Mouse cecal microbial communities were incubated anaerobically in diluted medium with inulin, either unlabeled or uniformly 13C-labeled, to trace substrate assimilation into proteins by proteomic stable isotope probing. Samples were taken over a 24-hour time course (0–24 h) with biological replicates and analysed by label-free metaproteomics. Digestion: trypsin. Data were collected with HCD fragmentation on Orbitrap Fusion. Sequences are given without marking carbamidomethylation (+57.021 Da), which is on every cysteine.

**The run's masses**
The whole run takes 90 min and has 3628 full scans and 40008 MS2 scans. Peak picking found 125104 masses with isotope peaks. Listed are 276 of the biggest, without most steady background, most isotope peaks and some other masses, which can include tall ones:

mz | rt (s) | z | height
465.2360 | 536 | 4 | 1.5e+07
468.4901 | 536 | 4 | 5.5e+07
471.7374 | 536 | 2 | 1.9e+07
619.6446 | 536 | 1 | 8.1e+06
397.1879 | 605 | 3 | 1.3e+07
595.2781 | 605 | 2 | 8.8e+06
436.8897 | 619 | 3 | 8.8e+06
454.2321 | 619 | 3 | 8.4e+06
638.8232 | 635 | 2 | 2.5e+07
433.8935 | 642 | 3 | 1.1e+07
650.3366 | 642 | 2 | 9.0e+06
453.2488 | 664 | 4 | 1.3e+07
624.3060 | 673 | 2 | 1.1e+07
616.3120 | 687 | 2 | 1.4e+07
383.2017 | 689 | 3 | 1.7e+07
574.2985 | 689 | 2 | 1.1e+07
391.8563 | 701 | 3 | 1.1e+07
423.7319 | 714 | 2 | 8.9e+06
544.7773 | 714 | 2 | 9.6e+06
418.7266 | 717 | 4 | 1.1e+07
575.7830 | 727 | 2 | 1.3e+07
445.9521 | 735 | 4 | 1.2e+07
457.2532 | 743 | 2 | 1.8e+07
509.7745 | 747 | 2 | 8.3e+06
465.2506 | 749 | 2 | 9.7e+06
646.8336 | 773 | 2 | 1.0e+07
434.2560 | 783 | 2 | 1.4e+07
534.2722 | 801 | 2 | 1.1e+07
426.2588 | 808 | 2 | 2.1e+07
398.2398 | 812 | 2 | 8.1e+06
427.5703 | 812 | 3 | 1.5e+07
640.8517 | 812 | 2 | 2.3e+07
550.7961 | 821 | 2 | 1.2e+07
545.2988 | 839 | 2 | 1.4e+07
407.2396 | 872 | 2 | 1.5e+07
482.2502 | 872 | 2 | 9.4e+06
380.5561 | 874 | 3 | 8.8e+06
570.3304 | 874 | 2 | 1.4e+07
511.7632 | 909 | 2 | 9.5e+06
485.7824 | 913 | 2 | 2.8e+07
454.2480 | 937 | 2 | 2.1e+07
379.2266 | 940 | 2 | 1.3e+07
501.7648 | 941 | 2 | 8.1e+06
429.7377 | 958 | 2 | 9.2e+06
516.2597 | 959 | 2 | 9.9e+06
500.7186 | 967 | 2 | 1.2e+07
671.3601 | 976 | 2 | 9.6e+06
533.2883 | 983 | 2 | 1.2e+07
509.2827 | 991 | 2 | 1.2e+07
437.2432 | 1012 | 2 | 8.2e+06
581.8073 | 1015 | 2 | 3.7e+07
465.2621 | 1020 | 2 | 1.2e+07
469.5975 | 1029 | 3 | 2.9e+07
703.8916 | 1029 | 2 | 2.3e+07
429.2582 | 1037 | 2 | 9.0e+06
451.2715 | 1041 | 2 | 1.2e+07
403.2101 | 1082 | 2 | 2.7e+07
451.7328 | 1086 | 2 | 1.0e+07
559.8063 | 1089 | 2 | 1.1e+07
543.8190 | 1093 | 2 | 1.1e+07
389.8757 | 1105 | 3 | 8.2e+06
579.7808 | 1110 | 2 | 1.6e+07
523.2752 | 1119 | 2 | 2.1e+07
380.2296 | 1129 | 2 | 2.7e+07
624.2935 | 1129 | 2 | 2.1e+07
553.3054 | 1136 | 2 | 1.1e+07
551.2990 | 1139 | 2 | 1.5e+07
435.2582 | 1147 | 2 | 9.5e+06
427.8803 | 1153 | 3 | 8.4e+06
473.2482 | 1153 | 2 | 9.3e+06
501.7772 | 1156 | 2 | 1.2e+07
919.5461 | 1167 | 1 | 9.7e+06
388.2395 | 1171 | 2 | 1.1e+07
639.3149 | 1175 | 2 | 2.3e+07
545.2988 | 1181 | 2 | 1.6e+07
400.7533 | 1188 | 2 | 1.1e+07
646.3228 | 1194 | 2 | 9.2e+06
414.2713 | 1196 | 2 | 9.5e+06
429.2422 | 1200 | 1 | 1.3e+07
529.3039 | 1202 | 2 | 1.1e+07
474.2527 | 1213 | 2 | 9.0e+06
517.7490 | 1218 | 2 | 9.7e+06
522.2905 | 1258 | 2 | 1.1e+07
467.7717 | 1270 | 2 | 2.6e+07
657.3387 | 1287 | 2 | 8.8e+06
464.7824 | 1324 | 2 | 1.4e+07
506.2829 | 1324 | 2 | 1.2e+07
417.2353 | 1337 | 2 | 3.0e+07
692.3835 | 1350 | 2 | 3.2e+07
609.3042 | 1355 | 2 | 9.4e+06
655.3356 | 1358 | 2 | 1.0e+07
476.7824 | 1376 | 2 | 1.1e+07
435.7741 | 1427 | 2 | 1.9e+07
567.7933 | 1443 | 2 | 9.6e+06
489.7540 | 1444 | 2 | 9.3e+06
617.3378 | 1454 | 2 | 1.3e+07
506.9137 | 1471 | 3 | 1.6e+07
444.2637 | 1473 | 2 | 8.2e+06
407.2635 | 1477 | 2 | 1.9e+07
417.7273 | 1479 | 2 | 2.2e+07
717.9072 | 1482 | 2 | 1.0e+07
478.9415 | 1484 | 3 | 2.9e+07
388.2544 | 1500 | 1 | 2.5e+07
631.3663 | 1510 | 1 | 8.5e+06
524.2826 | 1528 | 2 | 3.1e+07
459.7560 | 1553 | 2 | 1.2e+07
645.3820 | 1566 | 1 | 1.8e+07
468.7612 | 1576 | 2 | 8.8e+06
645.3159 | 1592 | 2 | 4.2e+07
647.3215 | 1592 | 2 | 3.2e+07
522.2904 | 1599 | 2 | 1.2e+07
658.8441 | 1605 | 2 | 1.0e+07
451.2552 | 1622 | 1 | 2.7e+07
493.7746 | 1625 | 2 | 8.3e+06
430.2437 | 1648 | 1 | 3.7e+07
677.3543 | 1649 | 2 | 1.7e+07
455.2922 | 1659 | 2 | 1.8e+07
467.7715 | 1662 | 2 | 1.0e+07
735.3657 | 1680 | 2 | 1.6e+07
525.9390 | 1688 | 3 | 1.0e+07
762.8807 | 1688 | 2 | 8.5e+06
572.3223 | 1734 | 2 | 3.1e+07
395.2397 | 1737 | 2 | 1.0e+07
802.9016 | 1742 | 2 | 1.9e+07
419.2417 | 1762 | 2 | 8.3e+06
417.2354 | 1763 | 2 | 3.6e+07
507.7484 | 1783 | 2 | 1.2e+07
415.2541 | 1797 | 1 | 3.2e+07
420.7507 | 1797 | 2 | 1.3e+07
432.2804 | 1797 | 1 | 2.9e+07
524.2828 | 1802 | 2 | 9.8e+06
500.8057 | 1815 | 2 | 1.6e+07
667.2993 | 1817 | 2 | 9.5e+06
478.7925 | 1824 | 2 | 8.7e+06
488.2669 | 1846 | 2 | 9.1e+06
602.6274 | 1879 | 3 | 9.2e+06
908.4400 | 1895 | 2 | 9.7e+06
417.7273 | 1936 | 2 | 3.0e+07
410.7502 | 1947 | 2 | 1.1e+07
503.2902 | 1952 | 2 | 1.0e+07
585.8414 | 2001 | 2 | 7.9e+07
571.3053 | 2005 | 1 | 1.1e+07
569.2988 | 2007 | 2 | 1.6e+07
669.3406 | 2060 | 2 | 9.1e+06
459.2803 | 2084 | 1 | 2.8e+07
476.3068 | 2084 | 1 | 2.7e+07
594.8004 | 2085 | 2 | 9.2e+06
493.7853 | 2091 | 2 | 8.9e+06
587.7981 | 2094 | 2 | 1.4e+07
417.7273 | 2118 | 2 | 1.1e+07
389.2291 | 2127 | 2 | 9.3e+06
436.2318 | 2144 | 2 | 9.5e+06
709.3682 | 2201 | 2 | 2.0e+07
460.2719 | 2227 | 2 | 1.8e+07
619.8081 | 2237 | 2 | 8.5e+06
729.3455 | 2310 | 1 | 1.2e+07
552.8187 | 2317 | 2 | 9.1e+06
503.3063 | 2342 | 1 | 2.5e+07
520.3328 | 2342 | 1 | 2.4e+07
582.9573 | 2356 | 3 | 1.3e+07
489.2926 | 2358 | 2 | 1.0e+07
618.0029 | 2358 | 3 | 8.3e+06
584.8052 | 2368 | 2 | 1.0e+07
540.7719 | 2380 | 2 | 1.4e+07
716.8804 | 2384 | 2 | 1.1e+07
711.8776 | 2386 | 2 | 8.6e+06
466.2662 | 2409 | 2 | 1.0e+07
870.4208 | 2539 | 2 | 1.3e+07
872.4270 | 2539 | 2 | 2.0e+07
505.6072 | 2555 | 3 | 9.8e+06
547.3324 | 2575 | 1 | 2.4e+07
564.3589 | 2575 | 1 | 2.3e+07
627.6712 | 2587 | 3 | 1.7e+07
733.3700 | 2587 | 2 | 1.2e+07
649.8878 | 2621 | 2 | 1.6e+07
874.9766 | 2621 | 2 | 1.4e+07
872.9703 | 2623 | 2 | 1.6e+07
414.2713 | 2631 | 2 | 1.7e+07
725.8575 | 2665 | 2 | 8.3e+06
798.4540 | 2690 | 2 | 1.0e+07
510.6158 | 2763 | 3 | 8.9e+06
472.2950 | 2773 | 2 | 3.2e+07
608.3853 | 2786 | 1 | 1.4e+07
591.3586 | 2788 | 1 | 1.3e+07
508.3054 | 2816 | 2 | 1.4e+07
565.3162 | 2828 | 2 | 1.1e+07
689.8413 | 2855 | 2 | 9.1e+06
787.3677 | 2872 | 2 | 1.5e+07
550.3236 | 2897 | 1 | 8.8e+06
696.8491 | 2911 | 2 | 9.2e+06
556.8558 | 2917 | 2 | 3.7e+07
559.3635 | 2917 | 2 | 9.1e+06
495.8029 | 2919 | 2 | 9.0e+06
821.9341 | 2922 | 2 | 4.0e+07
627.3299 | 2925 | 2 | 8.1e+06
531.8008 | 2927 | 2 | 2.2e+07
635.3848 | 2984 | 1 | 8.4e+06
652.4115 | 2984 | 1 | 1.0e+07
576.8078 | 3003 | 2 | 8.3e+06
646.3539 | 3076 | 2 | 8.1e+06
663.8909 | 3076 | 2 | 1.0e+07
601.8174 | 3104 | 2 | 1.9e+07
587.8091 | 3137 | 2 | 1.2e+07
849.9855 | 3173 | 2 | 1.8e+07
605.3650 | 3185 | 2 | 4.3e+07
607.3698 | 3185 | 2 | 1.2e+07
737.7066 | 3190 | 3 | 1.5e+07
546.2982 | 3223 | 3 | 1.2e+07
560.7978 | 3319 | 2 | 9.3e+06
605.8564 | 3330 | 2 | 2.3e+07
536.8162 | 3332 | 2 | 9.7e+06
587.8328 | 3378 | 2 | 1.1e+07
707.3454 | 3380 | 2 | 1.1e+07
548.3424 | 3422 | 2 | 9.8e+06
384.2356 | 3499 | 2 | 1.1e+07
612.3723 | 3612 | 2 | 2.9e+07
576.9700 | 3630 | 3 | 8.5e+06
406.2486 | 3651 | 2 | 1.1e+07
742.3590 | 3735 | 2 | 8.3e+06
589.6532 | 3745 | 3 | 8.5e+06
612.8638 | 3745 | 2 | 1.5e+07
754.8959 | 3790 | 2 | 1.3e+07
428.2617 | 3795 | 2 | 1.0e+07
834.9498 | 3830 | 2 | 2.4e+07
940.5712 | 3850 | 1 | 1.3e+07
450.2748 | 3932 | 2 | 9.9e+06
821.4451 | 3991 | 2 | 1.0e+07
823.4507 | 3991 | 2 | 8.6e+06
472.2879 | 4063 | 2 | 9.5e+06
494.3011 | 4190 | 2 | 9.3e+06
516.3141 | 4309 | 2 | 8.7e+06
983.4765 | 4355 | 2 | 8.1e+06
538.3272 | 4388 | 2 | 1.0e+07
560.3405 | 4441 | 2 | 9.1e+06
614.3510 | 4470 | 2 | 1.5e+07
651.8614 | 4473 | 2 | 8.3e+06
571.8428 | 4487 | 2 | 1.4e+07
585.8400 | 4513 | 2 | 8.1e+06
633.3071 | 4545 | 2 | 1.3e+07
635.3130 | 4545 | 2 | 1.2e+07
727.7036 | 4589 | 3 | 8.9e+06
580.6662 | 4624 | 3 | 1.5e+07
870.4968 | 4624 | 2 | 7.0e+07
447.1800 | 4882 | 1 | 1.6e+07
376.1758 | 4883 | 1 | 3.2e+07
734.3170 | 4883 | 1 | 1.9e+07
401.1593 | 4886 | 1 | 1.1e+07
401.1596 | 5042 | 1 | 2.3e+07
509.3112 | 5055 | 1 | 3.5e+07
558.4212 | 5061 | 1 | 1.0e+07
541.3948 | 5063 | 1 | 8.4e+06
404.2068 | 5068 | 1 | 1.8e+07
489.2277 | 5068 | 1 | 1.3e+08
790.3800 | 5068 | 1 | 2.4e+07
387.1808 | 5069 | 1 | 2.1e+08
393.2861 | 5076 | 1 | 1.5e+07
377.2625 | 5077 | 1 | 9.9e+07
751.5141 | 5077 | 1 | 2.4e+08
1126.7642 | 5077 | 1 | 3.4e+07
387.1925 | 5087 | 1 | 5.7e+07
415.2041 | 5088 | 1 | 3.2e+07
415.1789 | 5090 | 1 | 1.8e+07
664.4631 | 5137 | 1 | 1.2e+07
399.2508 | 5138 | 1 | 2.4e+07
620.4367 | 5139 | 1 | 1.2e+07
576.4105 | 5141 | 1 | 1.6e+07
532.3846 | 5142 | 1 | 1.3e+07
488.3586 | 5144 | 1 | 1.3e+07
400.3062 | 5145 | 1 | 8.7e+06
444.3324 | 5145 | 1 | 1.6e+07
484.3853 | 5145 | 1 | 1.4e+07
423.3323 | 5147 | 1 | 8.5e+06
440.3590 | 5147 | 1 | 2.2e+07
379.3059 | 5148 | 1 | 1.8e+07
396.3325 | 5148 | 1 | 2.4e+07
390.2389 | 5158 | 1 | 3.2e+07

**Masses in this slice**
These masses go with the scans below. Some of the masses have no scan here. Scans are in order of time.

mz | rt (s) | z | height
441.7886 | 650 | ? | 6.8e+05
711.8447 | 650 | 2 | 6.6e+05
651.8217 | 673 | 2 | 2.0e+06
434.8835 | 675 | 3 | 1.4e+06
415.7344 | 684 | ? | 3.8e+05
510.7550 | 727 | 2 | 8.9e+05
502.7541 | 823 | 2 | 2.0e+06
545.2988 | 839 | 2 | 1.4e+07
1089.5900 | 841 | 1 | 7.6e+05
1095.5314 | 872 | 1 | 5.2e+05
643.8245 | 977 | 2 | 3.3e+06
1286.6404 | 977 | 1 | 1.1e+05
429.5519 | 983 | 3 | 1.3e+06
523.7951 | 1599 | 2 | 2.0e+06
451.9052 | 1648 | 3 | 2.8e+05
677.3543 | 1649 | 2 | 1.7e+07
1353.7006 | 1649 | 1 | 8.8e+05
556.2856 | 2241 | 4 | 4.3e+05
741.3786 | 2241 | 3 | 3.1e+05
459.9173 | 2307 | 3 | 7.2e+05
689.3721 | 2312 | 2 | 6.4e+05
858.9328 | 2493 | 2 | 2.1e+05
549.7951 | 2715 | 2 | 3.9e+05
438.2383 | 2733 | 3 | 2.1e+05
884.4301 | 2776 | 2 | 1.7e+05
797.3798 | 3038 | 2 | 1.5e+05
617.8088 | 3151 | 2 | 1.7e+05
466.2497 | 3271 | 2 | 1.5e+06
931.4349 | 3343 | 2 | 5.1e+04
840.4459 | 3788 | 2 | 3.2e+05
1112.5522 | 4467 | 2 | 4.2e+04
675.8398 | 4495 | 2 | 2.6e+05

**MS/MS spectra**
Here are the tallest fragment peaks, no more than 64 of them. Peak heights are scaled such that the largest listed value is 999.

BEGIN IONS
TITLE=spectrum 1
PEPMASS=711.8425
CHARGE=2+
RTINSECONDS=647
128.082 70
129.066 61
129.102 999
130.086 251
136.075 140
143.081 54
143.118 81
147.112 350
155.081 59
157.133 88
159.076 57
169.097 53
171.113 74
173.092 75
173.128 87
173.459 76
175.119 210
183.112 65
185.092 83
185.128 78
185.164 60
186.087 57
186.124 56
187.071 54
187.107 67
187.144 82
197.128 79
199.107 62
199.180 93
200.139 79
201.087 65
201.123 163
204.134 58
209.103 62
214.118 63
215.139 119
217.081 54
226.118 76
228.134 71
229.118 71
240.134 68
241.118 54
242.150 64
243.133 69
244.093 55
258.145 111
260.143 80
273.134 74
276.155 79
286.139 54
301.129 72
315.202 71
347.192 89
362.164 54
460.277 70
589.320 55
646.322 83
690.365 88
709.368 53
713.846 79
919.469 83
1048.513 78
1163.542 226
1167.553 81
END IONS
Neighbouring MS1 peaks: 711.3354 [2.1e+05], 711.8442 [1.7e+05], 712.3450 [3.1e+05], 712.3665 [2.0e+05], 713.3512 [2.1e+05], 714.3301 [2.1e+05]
Best match: MKDETQTELAEK
Est. probability: 0.99
Peak assignments: {"147.112": "y(1)", "276.155": "y(2)", "347.192": "y(3)", "460.277": "y(4)", "589.320": "y(5)", "690.365": "y(6)", "919.469": "y(8)", "1048.513": "y(9)", "1163.542": "y(10)", "646.322": "y(11)^2+", "260.143": "b(2)", "129.102": "y(1)-H2O", "130.086": "y(1)-NH3", "258.145": "y(2)-H2O"}

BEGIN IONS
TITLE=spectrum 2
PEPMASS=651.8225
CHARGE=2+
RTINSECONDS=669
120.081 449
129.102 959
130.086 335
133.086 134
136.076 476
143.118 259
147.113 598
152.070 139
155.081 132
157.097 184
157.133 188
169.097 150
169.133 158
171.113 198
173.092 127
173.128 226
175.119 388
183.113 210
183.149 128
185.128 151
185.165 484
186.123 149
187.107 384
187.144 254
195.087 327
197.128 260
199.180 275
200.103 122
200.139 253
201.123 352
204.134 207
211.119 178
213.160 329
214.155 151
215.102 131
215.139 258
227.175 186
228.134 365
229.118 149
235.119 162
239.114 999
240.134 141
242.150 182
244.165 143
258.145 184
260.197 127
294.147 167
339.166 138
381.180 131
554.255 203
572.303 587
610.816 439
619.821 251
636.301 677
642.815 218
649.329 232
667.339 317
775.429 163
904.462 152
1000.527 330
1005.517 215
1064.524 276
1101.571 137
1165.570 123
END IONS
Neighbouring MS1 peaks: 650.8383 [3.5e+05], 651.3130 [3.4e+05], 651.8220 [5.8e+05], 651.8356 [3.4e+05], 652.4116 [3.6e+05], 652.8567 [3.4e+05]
Best match: HTSVEIPASSM(ox)K
Est. probability: 0.99
Peak assignments: {"147.113": "y(1)", "294.147": "y(2)", "381.180": "y(3)", "636.301": "y(6)", "1064.524": "y(10)", "1165.570": "y(11)", "239.114": "b(2)", "554.255": "b(5)", "667.339": "b(6)", "129.102": "y(1)-H2O", "130.086": "y(1)-NH3", "572.303": "y(6)-CH4SO", "1000.527": "y(10)-CH4SO", "1101.571": "y(11)-CH4SO", "649.329": "b(6)-H2O", "211.119": "a(2)", "619.821": "parent-CH4SO^2+", "642.815": "parent-H2O^2+"}

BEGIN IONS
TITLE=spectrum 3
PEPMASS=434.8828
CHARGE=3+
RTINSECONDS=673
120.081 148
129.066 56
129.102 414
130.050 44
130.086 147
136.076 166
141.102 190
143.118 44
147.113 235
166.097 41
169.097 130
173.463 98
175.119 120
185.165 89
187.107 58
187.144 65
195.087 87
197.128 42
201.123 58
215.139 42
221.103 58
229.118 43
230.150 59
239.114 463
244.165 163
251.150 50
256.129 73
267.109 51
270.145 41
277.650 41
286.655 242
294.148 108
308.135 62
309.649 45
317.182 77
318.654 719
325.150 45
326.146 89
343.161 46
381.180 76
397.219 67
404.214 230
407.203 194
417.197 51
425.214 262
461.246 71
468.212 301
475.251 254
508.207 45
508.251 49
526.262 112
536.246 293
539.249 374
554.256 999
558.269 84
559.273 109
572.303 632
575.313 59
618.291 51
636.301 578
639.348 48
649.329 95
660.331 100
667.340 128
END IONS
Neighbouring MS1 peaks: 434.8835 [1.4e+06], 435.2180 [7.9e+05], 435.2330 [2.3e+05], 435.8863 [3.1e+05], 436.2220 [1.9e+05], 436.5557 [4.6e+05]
Same neutral mass as scan 2, at another charge and at about the same time. Shared peaks include scan 2's b(2), b(5), b(6), y(1), y(2), y(3) and y(6).
Best match: HTSVEIPASSM(ox)K
Est. probability: 0.99
Peak assignments: {"147.113": "y(1)", "294.148": "y(2)", "381.180": "y(3)", "468.212": "y(4)", "539.249": "y(5)", "636.301": "y(6)", "318.654": "y(6)^2+", "239.114": "b(2)", "326.146": "b(3)", "425.214": "b(4)", "554.256": "b(5)", "667.340": "b(6)", "129.102": "y(1)-H2O", "130.086": "y(1)-NH3", "230.150": "y(2)-CH4SO", "317.182": "y(3)-CH4SO", "404.214": "y(4)-CH4SO", "475.251": "y(5)-CH4SO", "572.303": "y(6)-CH4SO", "618.291": "y(6)-H2O", "286.655": "y(6)-CH4SO^2+", "309.649": "y(6)-H2O^2+", "221.103": "b(2)-H2O", "308.135": "b(3)-H2O", "407.203": "b(4)-H2O", "536.246": "b(5)-H2O", "649.329": "b(6)-H2O", "397.219": "a(4)", "526.262": "a(5)", "639.348": "a(6)", "141.102": "int. PA-CO", "169.097": "int. PA", "187.107": "int. SV", "201.123": "int. VE-CO", "229.118": "int. VE", "256.129": "int. PAS", "343.161": "int. PASS", "417.197": "int. TSVE"}

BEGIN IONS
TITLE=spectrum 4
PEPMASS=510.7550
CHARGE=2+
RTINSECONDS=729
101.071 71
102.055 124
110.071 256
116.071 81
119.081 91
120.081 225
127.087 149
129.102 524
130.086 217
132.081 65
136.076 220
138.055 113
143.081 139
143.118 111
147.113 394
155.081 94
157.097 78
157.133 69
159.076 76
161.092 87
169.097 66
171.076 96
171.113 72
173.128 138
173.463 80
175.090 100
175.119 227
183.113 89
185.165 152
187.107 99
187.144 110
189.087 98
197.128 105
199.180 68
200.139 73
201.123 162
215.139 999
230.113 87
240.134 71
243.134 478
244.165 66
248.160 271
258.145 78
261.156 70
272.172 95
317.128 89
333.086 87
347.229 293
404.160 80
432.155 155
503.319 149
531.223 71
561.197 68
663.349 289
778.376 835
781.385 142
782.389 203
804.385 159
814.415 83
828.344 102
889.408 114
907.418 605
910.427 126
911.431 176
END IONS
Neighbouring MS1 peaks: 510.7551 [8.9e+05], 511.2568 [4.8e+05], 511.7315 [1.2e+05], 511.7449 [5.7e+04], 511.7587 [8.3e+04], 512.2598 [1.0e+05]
Best match: IEDCGVVTK
Est. probability: 0.99
Peak assignments: {"147.113": "y(1)", "248.160": "y(2)", "347.229": "y(3)", "503.319": "y(5)", "663.349": "y(6)", "778.376": "y(7)", "907.418": "y(8)", "243.134": "b(2)", "129.102": "y(1)-H2O", "130.086": "y(1)-NH3", "889.408": "y(8)-H2O", "215.139": "a(2)", "157.097": "int. GV", "173.128": "int. VT-CO", "183.113": "int. VT-H2O", "201.123": "int. VT", "317.128": "int. CGV", "333.086": "int. DCG", "432.155": "int. DCGV", "102.055": "immonium E"}

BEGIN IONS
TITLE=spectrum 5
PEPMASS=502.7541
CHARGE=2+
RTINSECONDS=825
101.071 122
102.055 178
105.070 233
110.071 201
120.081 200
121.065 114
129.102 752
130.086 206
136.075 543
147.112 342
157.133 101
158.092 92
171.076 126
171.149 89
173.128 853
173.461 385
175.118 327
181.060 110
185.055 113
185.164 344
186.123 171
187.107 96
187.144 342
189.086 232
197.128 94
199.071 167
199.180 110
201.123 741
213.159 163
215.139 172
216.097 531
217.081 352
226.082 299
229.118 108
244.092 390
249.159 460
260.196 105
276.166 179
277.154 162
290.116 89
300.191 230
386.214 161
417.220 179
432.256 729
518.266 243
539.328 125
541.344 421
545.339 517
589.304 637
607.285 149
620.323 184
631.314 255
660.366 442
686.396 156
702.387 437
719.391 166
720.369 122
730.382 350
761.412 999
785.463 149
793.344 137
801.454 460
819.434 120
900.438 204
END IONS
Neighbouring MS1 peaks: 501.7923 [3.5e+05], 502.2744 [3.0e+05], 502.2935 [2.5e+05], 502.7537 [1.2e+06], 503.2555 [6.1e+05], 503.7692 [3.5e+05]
Best match: QDTGEVISR
Est. probability: 0.45
Next best: NETDEKLR - 0.25
Peak assignments (first sequence): {"175.118": "y(1)", "660.366": "y(6)", "761.412": "y(7)", "244.092": "b(2)", "158.092": "y(1)-NH3", "226.082": "b(2)-H2O", "101.071": "a(1)", "216.097": "a(2)", "102.055": "immonium E"}
Probably co-isolated: TVVIATGGAGR, charge 2, m/z 501.29; its peaks: b(2) 201.123, b(3) 300.191, y(5) 417.220, y(6) 518.266, y(7) 589.304, y(8) 702.387, y(9) 801.454

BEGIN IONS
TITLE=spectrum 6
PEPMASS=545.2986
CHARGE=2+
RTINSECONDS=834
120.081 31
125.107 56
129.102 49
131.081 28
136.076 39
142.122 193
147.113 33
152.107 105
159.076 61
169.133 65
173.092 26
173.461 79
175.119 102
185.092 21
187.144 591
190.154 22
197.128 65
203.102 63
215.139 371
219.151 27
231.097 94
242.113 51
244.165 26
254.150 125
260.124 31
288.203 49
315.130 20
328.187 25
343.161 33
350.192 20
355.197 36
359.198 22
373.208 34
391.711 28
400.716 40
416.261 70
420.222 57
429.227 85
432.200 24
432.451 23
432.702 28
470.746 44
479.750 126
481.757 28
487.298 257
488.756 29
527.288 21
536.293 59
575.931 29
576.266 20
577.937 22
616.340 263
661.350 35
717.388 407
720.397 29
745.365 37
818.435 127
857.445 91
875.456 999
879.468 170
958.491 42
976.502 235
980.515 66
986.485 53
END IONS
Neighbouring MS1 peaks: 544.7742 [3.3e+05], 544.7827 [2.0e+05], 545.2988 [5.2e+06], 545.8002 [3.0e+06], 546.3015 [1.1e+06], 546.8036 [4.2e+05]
Best match: LTGTTEAQLR
Est. probability: 0.99
Peak assignments: {"175.119": "y(1)", "288.203": "y(2)", "416.261": "y(3)", "487.298": "y(4)", "616.340": "y(5)", "717.388": "y(6)", "359.198": "y(6)^2+", "818.435": "y(7)", "875.456": "y(8)", "976.502": "y(9)", "488.756": "y(9)^2+", "215.139": "b(2)", "373.208": "b(4)", "350.192": "y(6)-H2O^2+", "400.716": "y(7)-H2O^2+", "857.445": "y(8)-H2O", "429.227": "y(8)-H2O^2+", "958.491": "y(9)-H2O", "479.750": "y(9)-H2O^2+", "197.128": "b(2)-H2O", "254.150": "b(3)-H2O", "355.197": "b(4)-H2O", "187.144": "a(2)", "244.165": "a(3)", "536.293": "parent-H2O^2+", "131.081": "int. TG-CO", "159.076": "int. TG", "185.092": "int. TT-H2O", "203.102": "int. TT", "231.097": "int. TE", "242.113": "int. TGT-H2O", "260.124": "int. TGT"}

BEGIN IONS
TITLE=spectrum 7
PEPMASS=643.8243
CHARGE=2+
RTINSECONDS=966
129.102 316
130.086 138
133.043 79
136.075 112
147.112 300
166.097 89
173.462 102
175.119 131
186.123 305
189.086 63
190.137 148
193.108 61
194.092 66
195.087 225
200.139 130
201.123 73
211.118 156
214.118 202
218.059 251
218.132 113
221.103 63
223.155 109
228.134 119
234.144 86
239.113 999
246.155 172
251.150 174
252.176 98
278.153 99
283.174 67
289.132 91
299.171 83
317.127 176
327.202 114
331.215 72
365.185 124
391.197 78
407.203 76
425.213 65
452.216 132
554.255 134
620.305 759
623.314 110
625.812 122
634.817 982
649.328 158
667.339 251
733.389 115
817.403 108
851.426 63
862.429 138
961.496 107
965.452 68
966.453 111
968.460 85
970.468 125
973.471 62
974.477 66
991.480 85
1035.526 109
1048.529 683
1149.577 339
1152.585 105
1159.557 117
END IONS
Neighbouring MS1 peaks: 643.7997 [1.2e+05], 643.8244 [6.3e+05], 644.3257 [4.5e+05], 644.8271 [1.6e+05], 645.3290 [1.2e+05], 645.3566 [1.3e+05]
Against scan 3, this peptide measures about 15.99 Da lighter. Shared peaks include that scan's b(2), b(4), b(5), b(6) and y(1). Shifted by that mass: that scan's y(2) to 278.153, y(3) to 365.185, y(4) to 452.216, y(6) to 620.305.
Best match: HTSVEIPASSMK
Est. probability: 0.99
Peak assignments: {"147.112": "y(1)", "278.153": "y(2)", "365.185": "y(3)", "452.216": "y(4)", "620.305": "y(6)", "733.389": "y(7)", "862.429": "y(8)", "961.496": "y(9)", "1048.529": "y(10)", "1149.577": "y(11)", "239.113": "b(2)", "425.213": "b(4)", "554.255": "b(5)", "667.339": "b(6)", "129.102": "y(1)-H2O", "130.086": "y(1)-NH3", "221.103": "b(2)-H2O", "407.203": "b(4)-H2O", "649.328": "b(6)-H2O", "991.480": "b(10)-H2O", "211.118": "a(2)", "634.817": "parent-H2O^2+", "189.086": "int. TS"}

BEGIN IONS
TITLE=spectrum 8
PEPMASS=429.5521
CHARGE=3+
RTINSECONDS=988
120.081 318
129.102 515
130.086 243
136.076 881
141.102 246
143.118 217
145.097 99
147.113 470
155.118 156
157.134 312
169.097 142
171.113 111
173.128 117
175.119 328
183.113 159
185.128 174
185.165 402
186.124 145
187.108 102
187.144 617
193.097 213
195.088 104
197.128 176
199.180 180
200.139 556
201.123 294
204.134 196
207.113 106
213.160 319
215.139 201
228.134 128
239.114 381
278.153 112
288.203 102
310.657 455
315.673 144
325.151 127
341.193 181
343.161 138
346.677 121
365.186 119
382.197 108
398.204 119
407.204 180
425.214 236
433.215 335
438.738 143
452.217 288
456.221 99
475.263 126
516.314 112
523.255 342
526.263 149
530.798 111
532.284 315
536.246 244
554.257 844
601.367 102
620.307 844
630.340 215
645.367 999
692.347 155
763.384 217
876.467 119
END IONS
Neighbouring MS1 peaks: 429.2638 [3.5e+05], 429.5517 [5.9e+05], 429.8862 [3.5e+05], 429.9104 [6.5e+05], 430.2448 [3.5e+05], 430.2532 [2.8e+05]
The same neutral mass as scan 7, at another charge and at about the same time. The peaks in common include that scan's b(2), b(4), b(5), y(1), y(2), y(3), y(4) and y(6).
Best match: HTSVEIPASSMK
Est. probability: 0.99
Peak assignments: {"147.113": "y(1)", "278.153": "y(2)", "365.186": "y(3)", "452.217": "y(4)", "523.255": "y(5)", "620.307": "y(6)", "310.657": "y(6)^2+", "239.114": "b(2)", "425.214": "b(4)", "554.257": "b(5)", "129.102": "y(1)-H2O", "130.086": "y(1)-NH3", "407.204": "b(4)-H2O", "536.246": "b(5)-H2O", "526.263": "a(5)", "343.161": "int. PASS"}
Probably co-isolated: NIAIIAHVDHGK, charge 3, m/z 429.91; its peaks: y(2) 204.134, b(2) 228.134, y(3) 341.193, y(4) 456.221, y(6) 692.347, y(7) 763.384, y(8) 876.467

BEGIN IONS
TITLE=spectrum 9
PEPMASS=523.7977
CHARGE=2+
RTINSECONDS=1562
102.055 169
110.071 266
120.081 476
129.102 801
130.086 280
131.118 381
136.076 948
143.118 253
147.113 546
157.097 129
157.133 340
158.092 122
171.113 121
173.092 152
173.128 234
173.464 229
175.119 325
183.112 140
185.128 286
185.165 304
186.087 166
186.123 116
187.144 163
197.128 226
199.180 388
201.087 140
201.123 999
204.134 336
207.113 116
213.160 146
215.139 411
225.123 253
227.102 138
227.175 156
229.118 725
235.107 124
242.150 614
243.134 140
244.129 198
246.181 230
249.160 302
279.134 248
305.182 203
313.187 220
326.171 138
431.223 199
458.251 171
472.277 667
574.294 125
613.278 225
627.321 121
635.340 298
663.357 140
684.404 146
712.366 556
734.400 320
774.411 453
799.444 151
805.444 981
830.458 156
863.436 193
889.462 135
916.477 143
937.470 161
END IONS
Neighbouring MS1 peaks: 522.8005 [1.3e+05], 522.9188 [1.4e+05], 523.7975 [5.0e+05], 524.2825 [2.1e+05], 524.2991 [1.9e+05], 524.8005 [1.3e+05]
Best match: LQAVYPEVK
Est. probability: 0.99
Peak assignments: {"147.113": "y(1)", "246.181": "y(2)", "472.277": "y(4)", "635.340": "y(5)", "805.444": "y(7)", "242.150": "b(2)", "313.187": "b(3)", "129.102": "y(1)-H2O", "130.086": "y(1)-NH3", "916.477": "y(8)-NH3", "458.251": "y(8)-H2O^2+", "225.123": "b(2)-NH3", "326.171": "int. PEV", "102.055": "immonium E", "136.076": "immonium Y"}

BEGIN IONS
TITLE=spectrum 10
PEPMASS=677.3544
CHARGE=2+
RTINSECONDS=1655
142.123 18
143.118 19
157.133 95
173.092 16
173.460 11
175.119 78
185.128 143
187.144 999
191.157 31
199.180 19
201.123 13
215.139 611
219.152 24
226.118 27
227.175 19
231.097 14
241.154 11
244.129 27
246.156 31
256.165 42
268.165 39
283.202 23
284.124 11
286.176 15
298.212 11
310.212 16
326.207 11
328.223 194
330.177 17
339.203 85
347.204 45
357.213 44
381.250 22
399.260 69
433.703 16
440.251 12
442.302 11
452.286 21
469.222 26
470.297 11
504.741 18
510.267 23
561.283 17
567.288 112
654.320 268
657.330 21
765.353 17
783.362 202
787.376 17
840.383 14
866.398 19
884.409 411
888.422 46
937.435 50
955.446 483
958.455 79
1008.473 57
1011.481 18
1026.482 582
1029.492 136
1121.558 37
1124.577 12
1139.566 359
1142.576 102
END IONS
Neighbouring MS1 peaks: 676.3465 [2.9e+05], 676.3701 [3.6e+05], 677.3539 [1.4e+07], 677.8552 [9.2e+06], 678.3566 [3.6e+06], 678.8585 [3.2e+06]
Best match: TIIAATESGYTAR
Est. probability: 0.99
Peak assignments: {"175.119": "y(1)", "246.156": "y(2)", "347.204": "y(3)", "510.267": "y(4)", "567.288": "y(5)", "654.320": "y(6)", "783.362": "y(7)", "884.409": "y(8)", "955.446": "y(9)", "1026.482": "y(10)", "1139.566": "y(11)", "215.139": "b(2)", "328.223": "b(3)", "399.260": "b(4)", "470.297": "b(5)", "330.177": "y(3)-NH3", "765.353": "y(7)-H2O", "866.398": "y(8)-H2O", "433.703": "y(8)-H2O^2+", "937.435": "y(9)-H2O", "469.222": "y(9)-H2O^2+", "1008.473": "y(10)-H2O", "504.741": "y(10)-H2O^2+", "1121.558": "y(11)-H2O", "561.283": "y(11)-H2O^2+", "310.212": "b(3)-H2O", "381.250": "b(4)-H2O", "452.286": "b(5)-H2O", "187.144": "a(2)", "442.302": "a(5)", "157.133": "int. IA-CO", "173.092": "int. AT", "185.128": "int. IA", "199.180": "int. II-CO", "226.118": "int. AAT-H2O", "227.175": "int. II", "231.097": "int. TE", "244.129": "int. AAT", "256.165": "int. IAA", "298.212": "int. IIA", "357.213": "int. IAAT"}

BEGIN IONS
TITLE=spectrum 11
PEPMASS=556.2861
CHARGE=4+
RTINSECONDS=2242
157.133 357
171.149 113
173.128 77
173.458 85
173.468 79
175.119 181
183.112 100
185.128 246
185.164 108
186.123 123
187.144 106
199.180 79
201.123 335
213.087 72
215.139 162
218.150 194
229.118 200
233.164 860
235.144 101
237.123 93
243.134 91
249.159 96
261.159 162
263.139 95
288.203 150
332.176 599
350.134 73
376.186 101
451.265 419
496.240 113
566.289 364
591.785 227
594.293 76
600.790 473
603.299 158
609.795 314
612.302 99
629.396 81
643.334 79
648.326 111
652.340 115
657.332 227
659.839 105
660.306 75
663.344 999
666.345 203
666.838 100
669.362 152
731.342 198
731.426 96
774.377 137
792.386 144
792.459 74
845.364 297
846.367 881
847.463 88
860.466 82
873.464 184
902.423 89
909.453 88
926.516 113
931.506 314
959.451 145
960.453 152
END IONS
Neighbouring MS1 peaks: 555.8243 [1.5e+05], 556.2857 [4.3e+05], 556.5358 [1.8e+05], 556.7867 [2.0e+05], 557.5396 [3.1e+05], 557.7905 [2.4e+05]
Best match: EVLGTHTHQAGSLVEPDYLR
Est. probability: 0.90
Peak assignments: {"175.119": "y(1)", "288.203": "y(2)", "451.265": "y(3)", "566.289": "y(4)", "663.344": "y(5)", "332.176": "y(5)^2+", "792.386": "y(6)", "229.118": "b(2)", "609.795": "b(12)^2+", "774.377": "y(6)-H2O", "600.790": "b(12)-H2O^2+", "657.332": "b(13)-H2O^2+", "959.451": "b(18)-NH3^2+", "201.123": "a(2)"}

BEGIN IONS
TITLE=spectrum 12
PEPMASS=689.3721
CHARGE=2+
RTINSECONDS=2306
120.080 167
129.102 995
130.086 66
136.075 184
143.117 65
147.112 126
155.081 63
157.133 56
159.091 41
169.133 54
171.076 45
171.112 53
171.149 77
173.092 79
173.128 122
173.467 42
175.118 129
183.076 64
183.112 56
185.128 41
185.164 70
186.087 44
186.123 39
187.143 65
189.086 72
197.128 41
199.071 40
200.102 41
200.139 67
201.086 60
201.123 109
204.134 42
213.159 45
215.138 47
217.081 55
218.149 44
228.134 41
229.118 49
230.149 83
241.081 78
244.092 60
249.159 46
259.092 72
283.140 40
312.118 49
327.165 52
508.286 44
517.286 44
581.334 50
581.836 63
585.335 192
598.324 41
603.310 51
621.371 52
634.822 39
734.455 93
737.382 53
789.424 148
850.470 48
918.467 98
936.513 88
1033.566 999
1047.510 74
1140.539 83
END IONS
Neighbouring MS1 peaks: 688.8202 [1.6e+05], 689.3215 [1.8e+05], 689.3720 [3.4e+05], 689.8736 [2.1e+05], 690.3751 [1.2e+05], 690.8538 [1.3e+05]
Best match: DTKPSDIIAVYR
Est. probability: 0.99
Peak assignments: {"175.118": "y(1)", "508.286": "y(4)", "621.371": "y(5)", "734.455": "y(6)", "936.513": "y(8)", "1033.566": "y(9)", "517.286": "y(9)^2+", "581.334": "y(10)^2+", "217.081": "b(2)", "199.071": "b(2)-H2O", "327.165": "b(3)-H2O", "189.086": "a(2)", "136.075": "immonium Y", "581.836": "y(10)^2+ isotope"}

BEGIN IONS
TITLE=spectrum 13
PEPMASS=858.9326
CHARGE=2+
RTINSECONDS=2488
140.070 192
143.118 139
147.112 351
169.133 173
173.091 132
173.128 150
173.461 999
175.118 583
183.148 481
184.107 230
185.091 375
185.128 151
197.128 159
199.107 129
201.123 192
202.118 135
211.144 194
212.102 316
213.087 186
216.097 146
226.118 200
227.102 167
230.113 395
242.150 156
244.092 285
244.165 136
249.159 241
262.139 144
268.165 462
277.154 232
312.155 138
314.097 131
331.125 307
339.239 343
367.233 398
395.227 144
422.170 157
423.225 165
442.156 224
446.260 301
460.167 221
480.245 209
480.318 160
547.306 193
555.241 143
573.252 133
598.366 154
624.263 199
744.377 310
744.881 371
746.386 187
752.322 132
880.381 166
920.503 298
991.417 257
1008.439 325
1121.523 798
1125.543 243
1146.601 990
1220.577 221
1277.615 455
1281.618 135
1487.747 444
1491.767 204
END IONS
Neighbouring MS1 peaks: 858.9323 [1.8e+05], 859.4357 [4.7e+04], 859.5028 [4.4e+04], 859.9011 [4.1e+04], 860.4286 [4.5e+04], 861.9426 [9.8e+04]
Best match: QTPLGVIQQQTTCDK
Est. probability: 0.99
Peak assignments: {"147.112": "y(1)", "262.139": "y(2)", "422.170": "y(3)", "624.263": "y(5)", "752.322": "y(6)", "880.381": "y(7)", "1008.439": "y(8)", "1121.523": "y(9)", "1277.615": "y(11)", "1487.747": "y(13)", "744.377": "y(13)^2+", "230.113": "b(2)", "991.417": "y(8)-NH3", "212.102": "b(2)-H2O", "213.087": "b(2)-NH3", "423.225": "b(4)-NH3", "480.245": "b(5)-NH3", "202.118": "a(2)", "268.165": "int. PLG", "367.233": "int. PLGV", "480.318": "int. PLGVI", "744.881": "y(13)^2+ isotope"}

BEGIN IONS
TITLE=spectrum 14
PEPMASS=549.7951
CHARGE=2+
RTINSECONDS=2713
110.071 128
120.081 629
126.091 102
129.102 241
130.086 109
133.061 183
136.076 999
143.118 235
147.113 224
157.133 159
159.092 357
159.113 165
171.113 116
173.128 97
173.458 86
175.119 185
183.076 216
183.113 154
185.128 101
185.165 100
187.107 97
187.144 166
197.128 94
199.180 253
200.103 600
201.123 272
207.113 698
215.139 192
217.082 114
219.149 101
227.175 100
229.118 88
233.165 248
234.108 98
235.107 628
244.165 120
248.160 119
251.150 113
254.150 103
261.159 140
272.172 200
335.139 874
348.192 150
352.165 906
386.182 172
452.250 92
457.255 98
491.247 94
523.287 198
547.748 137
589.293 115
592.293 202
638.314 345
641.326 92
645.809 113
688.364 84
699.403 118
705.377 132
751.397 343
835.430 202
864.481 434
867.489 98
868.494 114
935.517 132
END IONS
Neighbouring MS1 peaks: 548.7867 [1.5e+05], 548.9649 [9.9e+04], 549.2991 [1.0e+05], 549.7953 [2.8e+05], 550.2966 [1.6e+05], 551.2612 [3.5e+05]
Best match: YALIDAGFTK
Est. probability: 0.99
Peak assignments: {"147.113": "y(1)", "248.160": "y(2)", "452.250": "y(4)", "523.287": "y(5)", "638.314": "y(6)", "751.397": "y(7)", "864.481": "y(8)", "935.517": "y(9)", "235.107": "b(2)", "348.192": "b(3)", "129.102": "y(1)-H2O", "130.086": "y(1)-NH3", "207.113": "a(2)", "120.081": "immonium F", "136.076": "immonium Y"}

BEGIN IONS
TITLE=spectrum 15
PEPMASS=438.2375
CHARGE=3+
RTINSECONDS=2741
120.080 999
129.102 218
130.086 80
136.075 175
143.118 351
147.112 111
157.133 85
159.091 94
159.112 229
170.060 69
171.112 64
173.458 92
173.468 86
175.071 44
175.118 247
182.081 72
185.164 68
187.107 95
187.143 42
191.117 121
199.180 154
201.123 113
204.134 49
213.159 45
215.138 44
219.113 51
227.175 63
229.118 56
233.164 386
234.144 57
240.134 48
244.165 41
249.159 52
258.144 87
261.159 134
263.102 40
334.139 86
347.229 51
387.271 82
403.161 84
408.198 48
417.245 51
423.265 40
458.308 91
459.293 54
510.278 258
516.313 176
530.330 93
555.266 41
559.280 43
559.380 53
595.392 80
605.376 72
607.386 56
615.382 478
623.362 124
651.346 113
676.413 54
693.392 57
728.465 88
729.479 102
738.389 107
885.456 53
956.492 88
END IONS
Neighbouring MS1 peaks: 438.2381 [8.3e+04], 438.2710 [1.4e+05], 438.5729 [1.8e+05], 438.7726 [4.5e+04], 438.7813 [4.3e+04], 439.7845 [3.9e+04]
Best match: GLSVAFDLPTHR
Est. probability: 0.99
Peak assignments: {"175.118": "y(1)", "510.278": "y(4)", "623.362": "y(5)", "738.389": "y(6)", "885.456": "y(7)", "956.492": "y(8)", "171.112": "b(2)", "258.144": "b(3)", "240.134": "b(3)-H2O", "143.118": "a(2)", "334.139": "int. AFD", "120.080": "immonium F"}

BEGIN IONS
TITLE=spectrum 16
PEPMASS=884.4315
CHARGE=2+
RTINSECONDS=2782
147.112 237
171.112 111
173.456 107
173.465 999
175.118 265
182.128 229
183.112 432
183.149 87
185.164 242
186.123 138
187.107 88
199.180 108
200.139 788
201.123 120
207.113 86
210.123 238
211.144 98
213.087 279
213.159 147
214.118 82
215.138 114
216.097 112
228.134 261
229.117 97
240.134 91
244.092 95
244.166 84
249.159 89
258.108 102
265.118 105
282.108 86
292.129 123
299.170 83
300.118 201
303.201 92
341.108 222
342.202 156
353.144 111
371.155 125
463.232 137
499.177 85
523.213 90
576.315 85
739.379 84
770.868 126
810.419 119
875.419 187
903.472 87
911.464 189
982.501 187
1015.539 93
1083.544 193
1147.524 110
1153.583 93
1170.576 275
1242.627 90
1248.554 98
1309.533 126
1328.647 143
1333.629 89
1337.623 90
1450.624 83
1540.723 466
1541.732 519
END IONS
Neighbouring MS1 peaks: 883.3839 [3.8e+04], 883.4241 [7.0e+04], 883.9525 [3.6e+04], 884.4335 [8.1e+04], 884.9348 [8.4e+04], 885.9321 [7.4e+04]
Best match: QVPDSASTATAYLCGVK
Est. probability: 0.99
Peak assignments: {"147.112": "y(1)", "303.201": "y(3)", "463.232": "y(4)", "576.315": "y(5)", "739.379": "y(6)", "810.419": "y(7)", "911.464": "y(8)", "982.501": "y(9)", "1083.544": "y(10)", "1170.576": "y(11)", "1328.647": "y(13)", "1540.723": "y(15)", "770.868": "y(15)^2+", "228.134": "b(2)", "210.123": "b(2)-H2O", "200.139": "a(2)", "875.419": "parent-H2O^2+", "282.108": "int. PDS-H2O", "300.118": "int. PDS", "371.155": "int. PDSA", "1541.732": "y(15) isotope"}

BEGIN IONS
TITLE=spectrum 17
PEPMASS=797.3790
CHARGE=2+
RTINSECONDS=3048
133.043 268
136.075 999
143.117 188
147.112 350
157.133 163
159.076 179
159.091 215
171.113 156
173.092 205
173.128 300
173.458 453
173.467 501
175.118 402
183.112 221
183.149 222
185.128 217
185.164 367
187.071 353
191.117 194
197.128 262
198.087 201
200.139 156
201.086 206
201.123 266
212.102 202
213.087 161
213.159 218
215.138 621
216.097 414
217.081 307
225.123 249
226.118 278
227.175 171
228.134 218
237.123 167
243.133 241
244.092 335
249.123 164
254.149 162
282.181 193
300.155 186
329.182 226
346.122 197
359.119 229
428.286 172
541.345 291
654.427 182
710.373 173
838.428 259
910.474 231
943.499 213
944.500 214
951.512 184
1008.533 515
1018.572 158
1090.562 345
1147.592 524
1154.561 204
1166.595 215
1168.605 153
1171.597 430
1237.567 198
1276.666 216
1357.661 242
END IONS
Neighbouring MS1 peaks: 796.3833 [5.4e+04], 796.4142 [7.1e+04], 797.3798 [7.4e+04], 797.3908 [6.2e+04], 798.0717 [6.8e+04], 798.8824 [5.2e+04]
Best match: TGCQGFCELGPLVR
Est. probability: 0.90
Peak assignments: {"175.118": "y(1)", "541.345": "y(5)", "654.427": "y(6)", "943.499": "y(8)", "1090.562": "y(9)", "1147.592": "y(10)", "159.076": "b(2)", "133.043": "immonium C(cam)", "944.500": "y(8) isotope"}

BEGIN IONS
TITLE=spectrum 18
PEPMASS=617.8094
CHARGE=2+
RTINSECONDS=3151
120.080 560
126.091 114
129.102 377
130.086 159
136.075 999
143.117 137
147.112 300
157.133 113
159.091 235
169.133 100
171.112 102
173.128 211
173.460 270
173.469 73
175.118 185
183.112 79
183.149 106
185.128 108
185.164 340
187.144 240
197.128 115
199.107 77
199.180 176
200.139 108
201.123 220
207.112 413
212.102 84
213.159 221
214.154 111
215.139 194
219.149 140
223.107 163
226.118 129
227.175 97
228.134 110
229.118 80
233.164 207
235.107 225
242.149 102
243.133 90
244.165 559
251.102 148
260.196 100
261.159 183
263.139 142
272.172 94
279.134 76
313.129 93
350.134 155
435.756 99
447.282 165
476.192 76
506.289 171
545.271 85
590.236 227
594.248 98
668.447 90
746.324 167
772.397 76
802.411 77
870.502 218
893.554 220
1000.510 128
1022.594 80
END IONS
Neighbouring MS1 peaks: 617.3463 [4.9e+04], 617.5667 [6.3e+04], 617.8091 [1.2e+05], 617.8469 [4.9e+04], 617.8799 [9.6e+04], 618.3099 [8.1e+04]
Best match: YADLNIWDPK
Est. probability: 0.99
Peak assignments: {"147.112": "y(1)", "244.165": "y(2)", "545.271": "y(4)", "772.397": "y(6)", "1000.510": "y(8)", "235.107": "b(2)", "350.134": "b(3)", "129.102": "y(1)-H2O", "130.086": "y(1)-NH3", "207.112": "a(2)", "136.075": "immonium Y", "159.091": "immonium W"}

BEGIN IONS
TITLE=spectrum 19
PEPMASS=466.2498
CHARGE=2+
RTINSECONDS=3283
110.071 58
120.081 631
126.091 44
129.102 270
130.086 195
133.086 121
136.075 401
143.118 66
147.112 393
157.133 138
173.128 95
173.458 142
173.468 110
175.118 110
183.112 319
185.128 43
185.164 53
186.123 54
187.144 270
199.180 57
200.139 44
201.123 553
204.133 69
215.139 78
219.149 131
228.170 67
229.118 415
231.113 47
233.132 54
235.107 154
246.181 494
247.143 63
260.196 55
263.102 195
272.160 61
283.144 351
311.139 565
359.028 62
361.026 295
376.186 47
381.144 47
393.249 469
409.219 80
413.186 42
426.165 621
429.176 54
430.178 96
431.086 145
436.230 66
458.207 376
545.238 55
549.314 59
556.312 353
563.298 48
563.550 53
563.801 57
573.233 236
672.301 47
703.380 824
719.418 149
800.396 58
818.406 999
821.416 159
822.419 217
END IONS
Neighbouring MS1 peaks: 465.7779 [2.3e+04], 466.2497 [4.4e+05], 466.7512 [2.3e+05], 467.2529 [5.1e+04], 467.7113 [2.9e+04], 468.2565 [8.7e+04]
Best match: IDFYFVK
Est. probability: 0.95
Peak assignments: {"147.112": "y(1)", "246.181": "y(2)", "393.249": "y(3)", "556.312": "y(4)", "703.380": "y(5)", "818.406": "y(6)", "229.118": "b(2)", "376.186": "b(3)", "129.102": "y(1)-H2O", "130.086": "y(1)-NH3", "228.170": "y(2)-H2O", "800.396": "y(6)-H2O", "201.123": "a(2)", "219.149": "int. FV-CO", "235.107": "int. DF-CO", "247.143": "int. FV", "263.102": "int. DF", "283.144": "int. FY-CO", "311.139": "int. FY", "426.165": "int. DFY", "458.207": "int. FYF", "573.233": "int. DFYF", "120.081": "immonium F", "136.075": "immonium Y"}

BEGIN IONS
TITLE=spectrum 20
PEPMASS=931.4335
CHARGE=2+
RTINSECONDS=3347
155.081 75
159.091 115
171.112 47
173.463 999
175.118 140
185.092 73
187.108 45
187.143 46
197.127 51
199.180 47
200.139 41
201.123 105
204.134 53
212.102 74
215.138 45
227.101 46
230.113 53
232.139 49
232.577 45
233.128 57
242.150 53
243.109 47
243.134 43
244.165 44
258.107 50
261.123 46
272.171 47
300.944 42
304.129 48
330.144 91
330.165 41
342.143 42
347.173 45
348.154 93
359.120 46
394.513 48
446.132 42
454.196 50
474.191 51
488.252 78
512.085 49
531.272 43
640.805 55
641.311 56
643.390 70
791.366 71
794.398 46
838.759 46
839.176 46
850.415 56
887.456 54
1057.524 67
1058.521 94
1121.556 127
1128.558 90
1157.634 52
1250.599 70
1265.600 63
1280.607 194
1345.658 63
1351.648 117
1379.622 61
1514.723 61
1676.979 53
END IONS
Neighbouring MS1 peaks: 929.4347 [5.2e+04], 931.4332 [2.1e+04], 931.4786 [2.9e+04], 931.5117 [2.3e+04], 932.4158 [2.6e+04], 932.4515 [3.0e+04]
Best match: YPSYTESFEDNGALLR
Est. probability: 0.99
Peak assignments: {"175.118": "y(1)", "643.390": "y(6)", "887.456": "y(8)", "1121.556": "y(10)", "1250.599": "y(11)", "1351.648": "y(12)", "1514.723": "y(13)", "261.123": "b(2)", "348.154": "b(3)", "330.144": "b(3)-H2O", "233.128": "a(2)"}

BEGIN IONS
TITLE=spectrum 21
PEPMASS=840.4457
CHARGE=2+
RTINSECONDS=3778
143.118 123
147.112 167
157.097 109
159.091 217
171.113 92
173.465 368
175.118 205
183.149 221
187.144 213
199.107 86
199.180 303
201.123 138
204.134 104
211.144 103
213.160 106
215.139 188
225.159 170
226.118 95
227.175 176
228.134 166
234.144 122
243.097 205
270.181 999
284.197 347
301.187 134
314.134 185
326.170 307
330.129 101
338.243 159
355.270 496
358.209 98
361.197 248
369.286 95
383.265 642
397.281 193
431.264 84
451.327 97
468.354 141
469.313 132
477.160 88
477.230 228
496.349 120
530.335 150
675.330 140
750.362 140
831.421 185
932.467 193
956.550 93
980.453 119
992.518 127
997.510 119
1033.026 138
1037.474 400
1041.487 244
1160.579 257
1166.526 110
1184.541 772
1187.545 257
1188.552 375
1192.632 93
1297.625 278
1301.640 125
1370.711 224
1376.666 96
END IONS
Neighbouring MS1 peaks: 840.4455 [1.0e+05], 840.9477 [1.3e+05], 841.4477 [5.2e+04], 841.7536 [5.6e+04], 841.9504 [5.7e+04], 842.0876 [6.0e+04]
Best match: VGLLIFGTESSVDQSK
Est. probability: 0.99
Peak assignments: {"147.112": "y(1)", "234.144": "y(2)", "477.230": "y(4)", "750.362": "y(7)", "980.453": "y(9)", "1037.474": "y(10)", "1184.541": "y(11)", "1297.625": "y(12)", "157.097": "b(2)", "270.181": "b(3)", "383.265": "b(4)", "496.349": "b(5)", "1166.526": "y(11)-H2O", "355.270": "a(4)", "468.354": "a(5)", "284.197": "int. GLL", "397.281": "int. GLLI", "431.264": "int. LIFG"}

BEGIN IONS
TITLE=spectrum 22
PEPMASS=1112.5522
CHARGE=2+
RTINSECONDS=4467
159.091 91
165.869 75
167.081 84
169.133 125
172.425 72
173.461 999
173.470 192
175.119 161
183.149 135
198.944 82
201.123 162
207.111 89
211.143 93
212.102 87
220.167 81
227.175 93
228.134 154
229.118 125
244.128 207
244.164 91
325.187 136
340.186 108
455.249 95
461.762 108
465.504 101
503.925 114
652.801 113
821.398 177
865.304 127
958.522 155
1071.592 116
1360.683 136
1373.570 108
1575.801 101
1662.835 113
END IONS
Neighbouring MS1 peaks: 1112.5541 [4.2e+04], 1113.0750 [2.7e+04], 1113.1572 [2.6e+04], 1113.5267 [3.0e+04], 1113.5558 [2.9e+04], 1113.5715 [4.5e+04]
Best match: no confident match

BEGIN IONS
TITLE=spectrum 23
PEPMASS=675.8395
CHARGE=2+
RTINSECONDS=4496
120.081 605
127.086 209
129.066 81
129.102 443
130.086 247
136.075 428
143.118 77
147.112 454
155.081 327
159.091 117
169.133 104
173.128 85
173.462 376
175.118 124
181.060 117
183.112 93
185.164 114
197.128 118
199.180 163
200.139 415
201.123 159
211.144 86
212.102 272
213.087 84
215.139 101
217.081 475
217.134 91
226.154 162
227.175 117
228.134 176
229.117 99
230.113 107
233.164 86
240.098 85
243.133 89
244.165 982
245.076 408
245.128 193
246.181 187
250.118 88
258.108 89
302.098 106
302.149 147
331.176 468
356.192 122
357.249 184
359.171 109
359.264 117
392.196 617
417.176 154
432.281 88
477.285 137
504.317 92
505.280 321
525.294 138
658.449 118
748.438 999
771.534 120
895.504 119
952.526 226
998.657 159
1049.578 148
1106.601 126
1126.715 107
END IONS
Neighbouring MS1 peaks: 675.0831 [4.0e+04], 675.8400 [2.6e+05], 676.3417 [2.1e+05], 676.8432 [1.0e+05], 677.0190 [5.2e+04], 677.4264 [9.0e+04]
Best match: DEGPGFPFFLPK
Est. probability: 0.99
Peak assignments: {"147.112": "y(1)", "244.165": "y(2)", "357.249": "y(3)", "504.317": "y(4)", "748.438": "y(6)", "895.504": "y(7)", "952.526": "y(8)", "1049.578": "y(9)", "525.294": "y(9)^2+", "1106.601": "y(10)", "245.076": "b(2)", "302.098": "b(3)", "129.102": "y(1)-H2O", "130.086": "y(1)-NH3", "226.154": "y(2)-H2O", "217.081": "a(2)", "212.102": "int. GPG", "302.149": "int. PGF", "359.171": "int. GPGF", "392.196": "int. FPF", "505.280": "int. PFFL", "120.081": "immonium F"}

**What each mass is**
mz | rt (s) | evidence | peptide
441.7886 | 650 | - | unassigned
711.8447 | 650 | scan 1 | MKDETQTELAEK
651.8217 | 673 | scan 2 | HTSVEIPASSM(ox)K
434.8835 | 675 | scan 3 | HTSVEIPASSM(ox)K
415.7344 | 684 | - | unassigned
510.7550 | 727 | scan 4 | IEDCGVVTK
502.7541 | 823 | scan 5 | QDTGEVISR (only a guess)
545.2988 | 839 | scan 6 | LTGTTEAQLR
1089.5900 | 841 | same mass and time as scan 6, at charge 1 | LTGTTEAQLR
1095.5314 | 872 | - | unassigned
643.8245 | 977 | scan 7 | HTSVEIPASSMK
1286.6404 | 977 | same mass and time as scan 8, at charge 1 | HTSVEIPASSMK
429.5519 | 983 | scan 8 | HTSVEIPASSMK
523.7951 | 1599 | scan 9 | LQAVYPEVK
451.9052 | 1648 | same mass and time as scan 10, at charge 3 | TIIAATESGYTAR
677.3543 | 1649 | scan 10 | TIIAATESGYTAR
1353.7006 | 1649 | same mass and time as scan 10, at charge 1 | TIIAATESGYTAR
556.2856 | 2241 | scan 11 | EVLGTHTHQAGSLVEPDYLR
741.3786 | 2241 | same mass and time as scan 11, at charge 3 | EVLGTHTHQAGSLVEPDYLR
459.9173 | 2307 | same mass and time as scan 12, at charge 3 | DTKPSDIIAVYR
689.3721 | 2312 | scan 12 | DTKPSDIIAVYR
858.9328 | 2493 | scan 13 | QTPLGVIQQQTTCDK
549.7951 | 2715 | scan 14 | YALIDAGFTK
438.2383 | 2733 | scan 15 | GLSVAFDLPTHR
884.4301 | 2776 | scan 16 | QVPDSASTATAYLCGVK
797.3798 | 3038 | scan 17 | TGCQGFCELGPLVR
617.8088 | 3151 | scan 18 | YADLNIWDPK
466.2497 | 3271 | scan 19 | IDFYFVK
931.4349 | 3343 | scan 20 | YPSYTESFEDNGALLR
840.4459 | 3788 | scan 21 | VGLLIFGTESSVDQSK
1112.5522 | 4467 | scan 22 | unassigned
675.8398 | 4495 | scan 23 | DEGPGFPFFLPK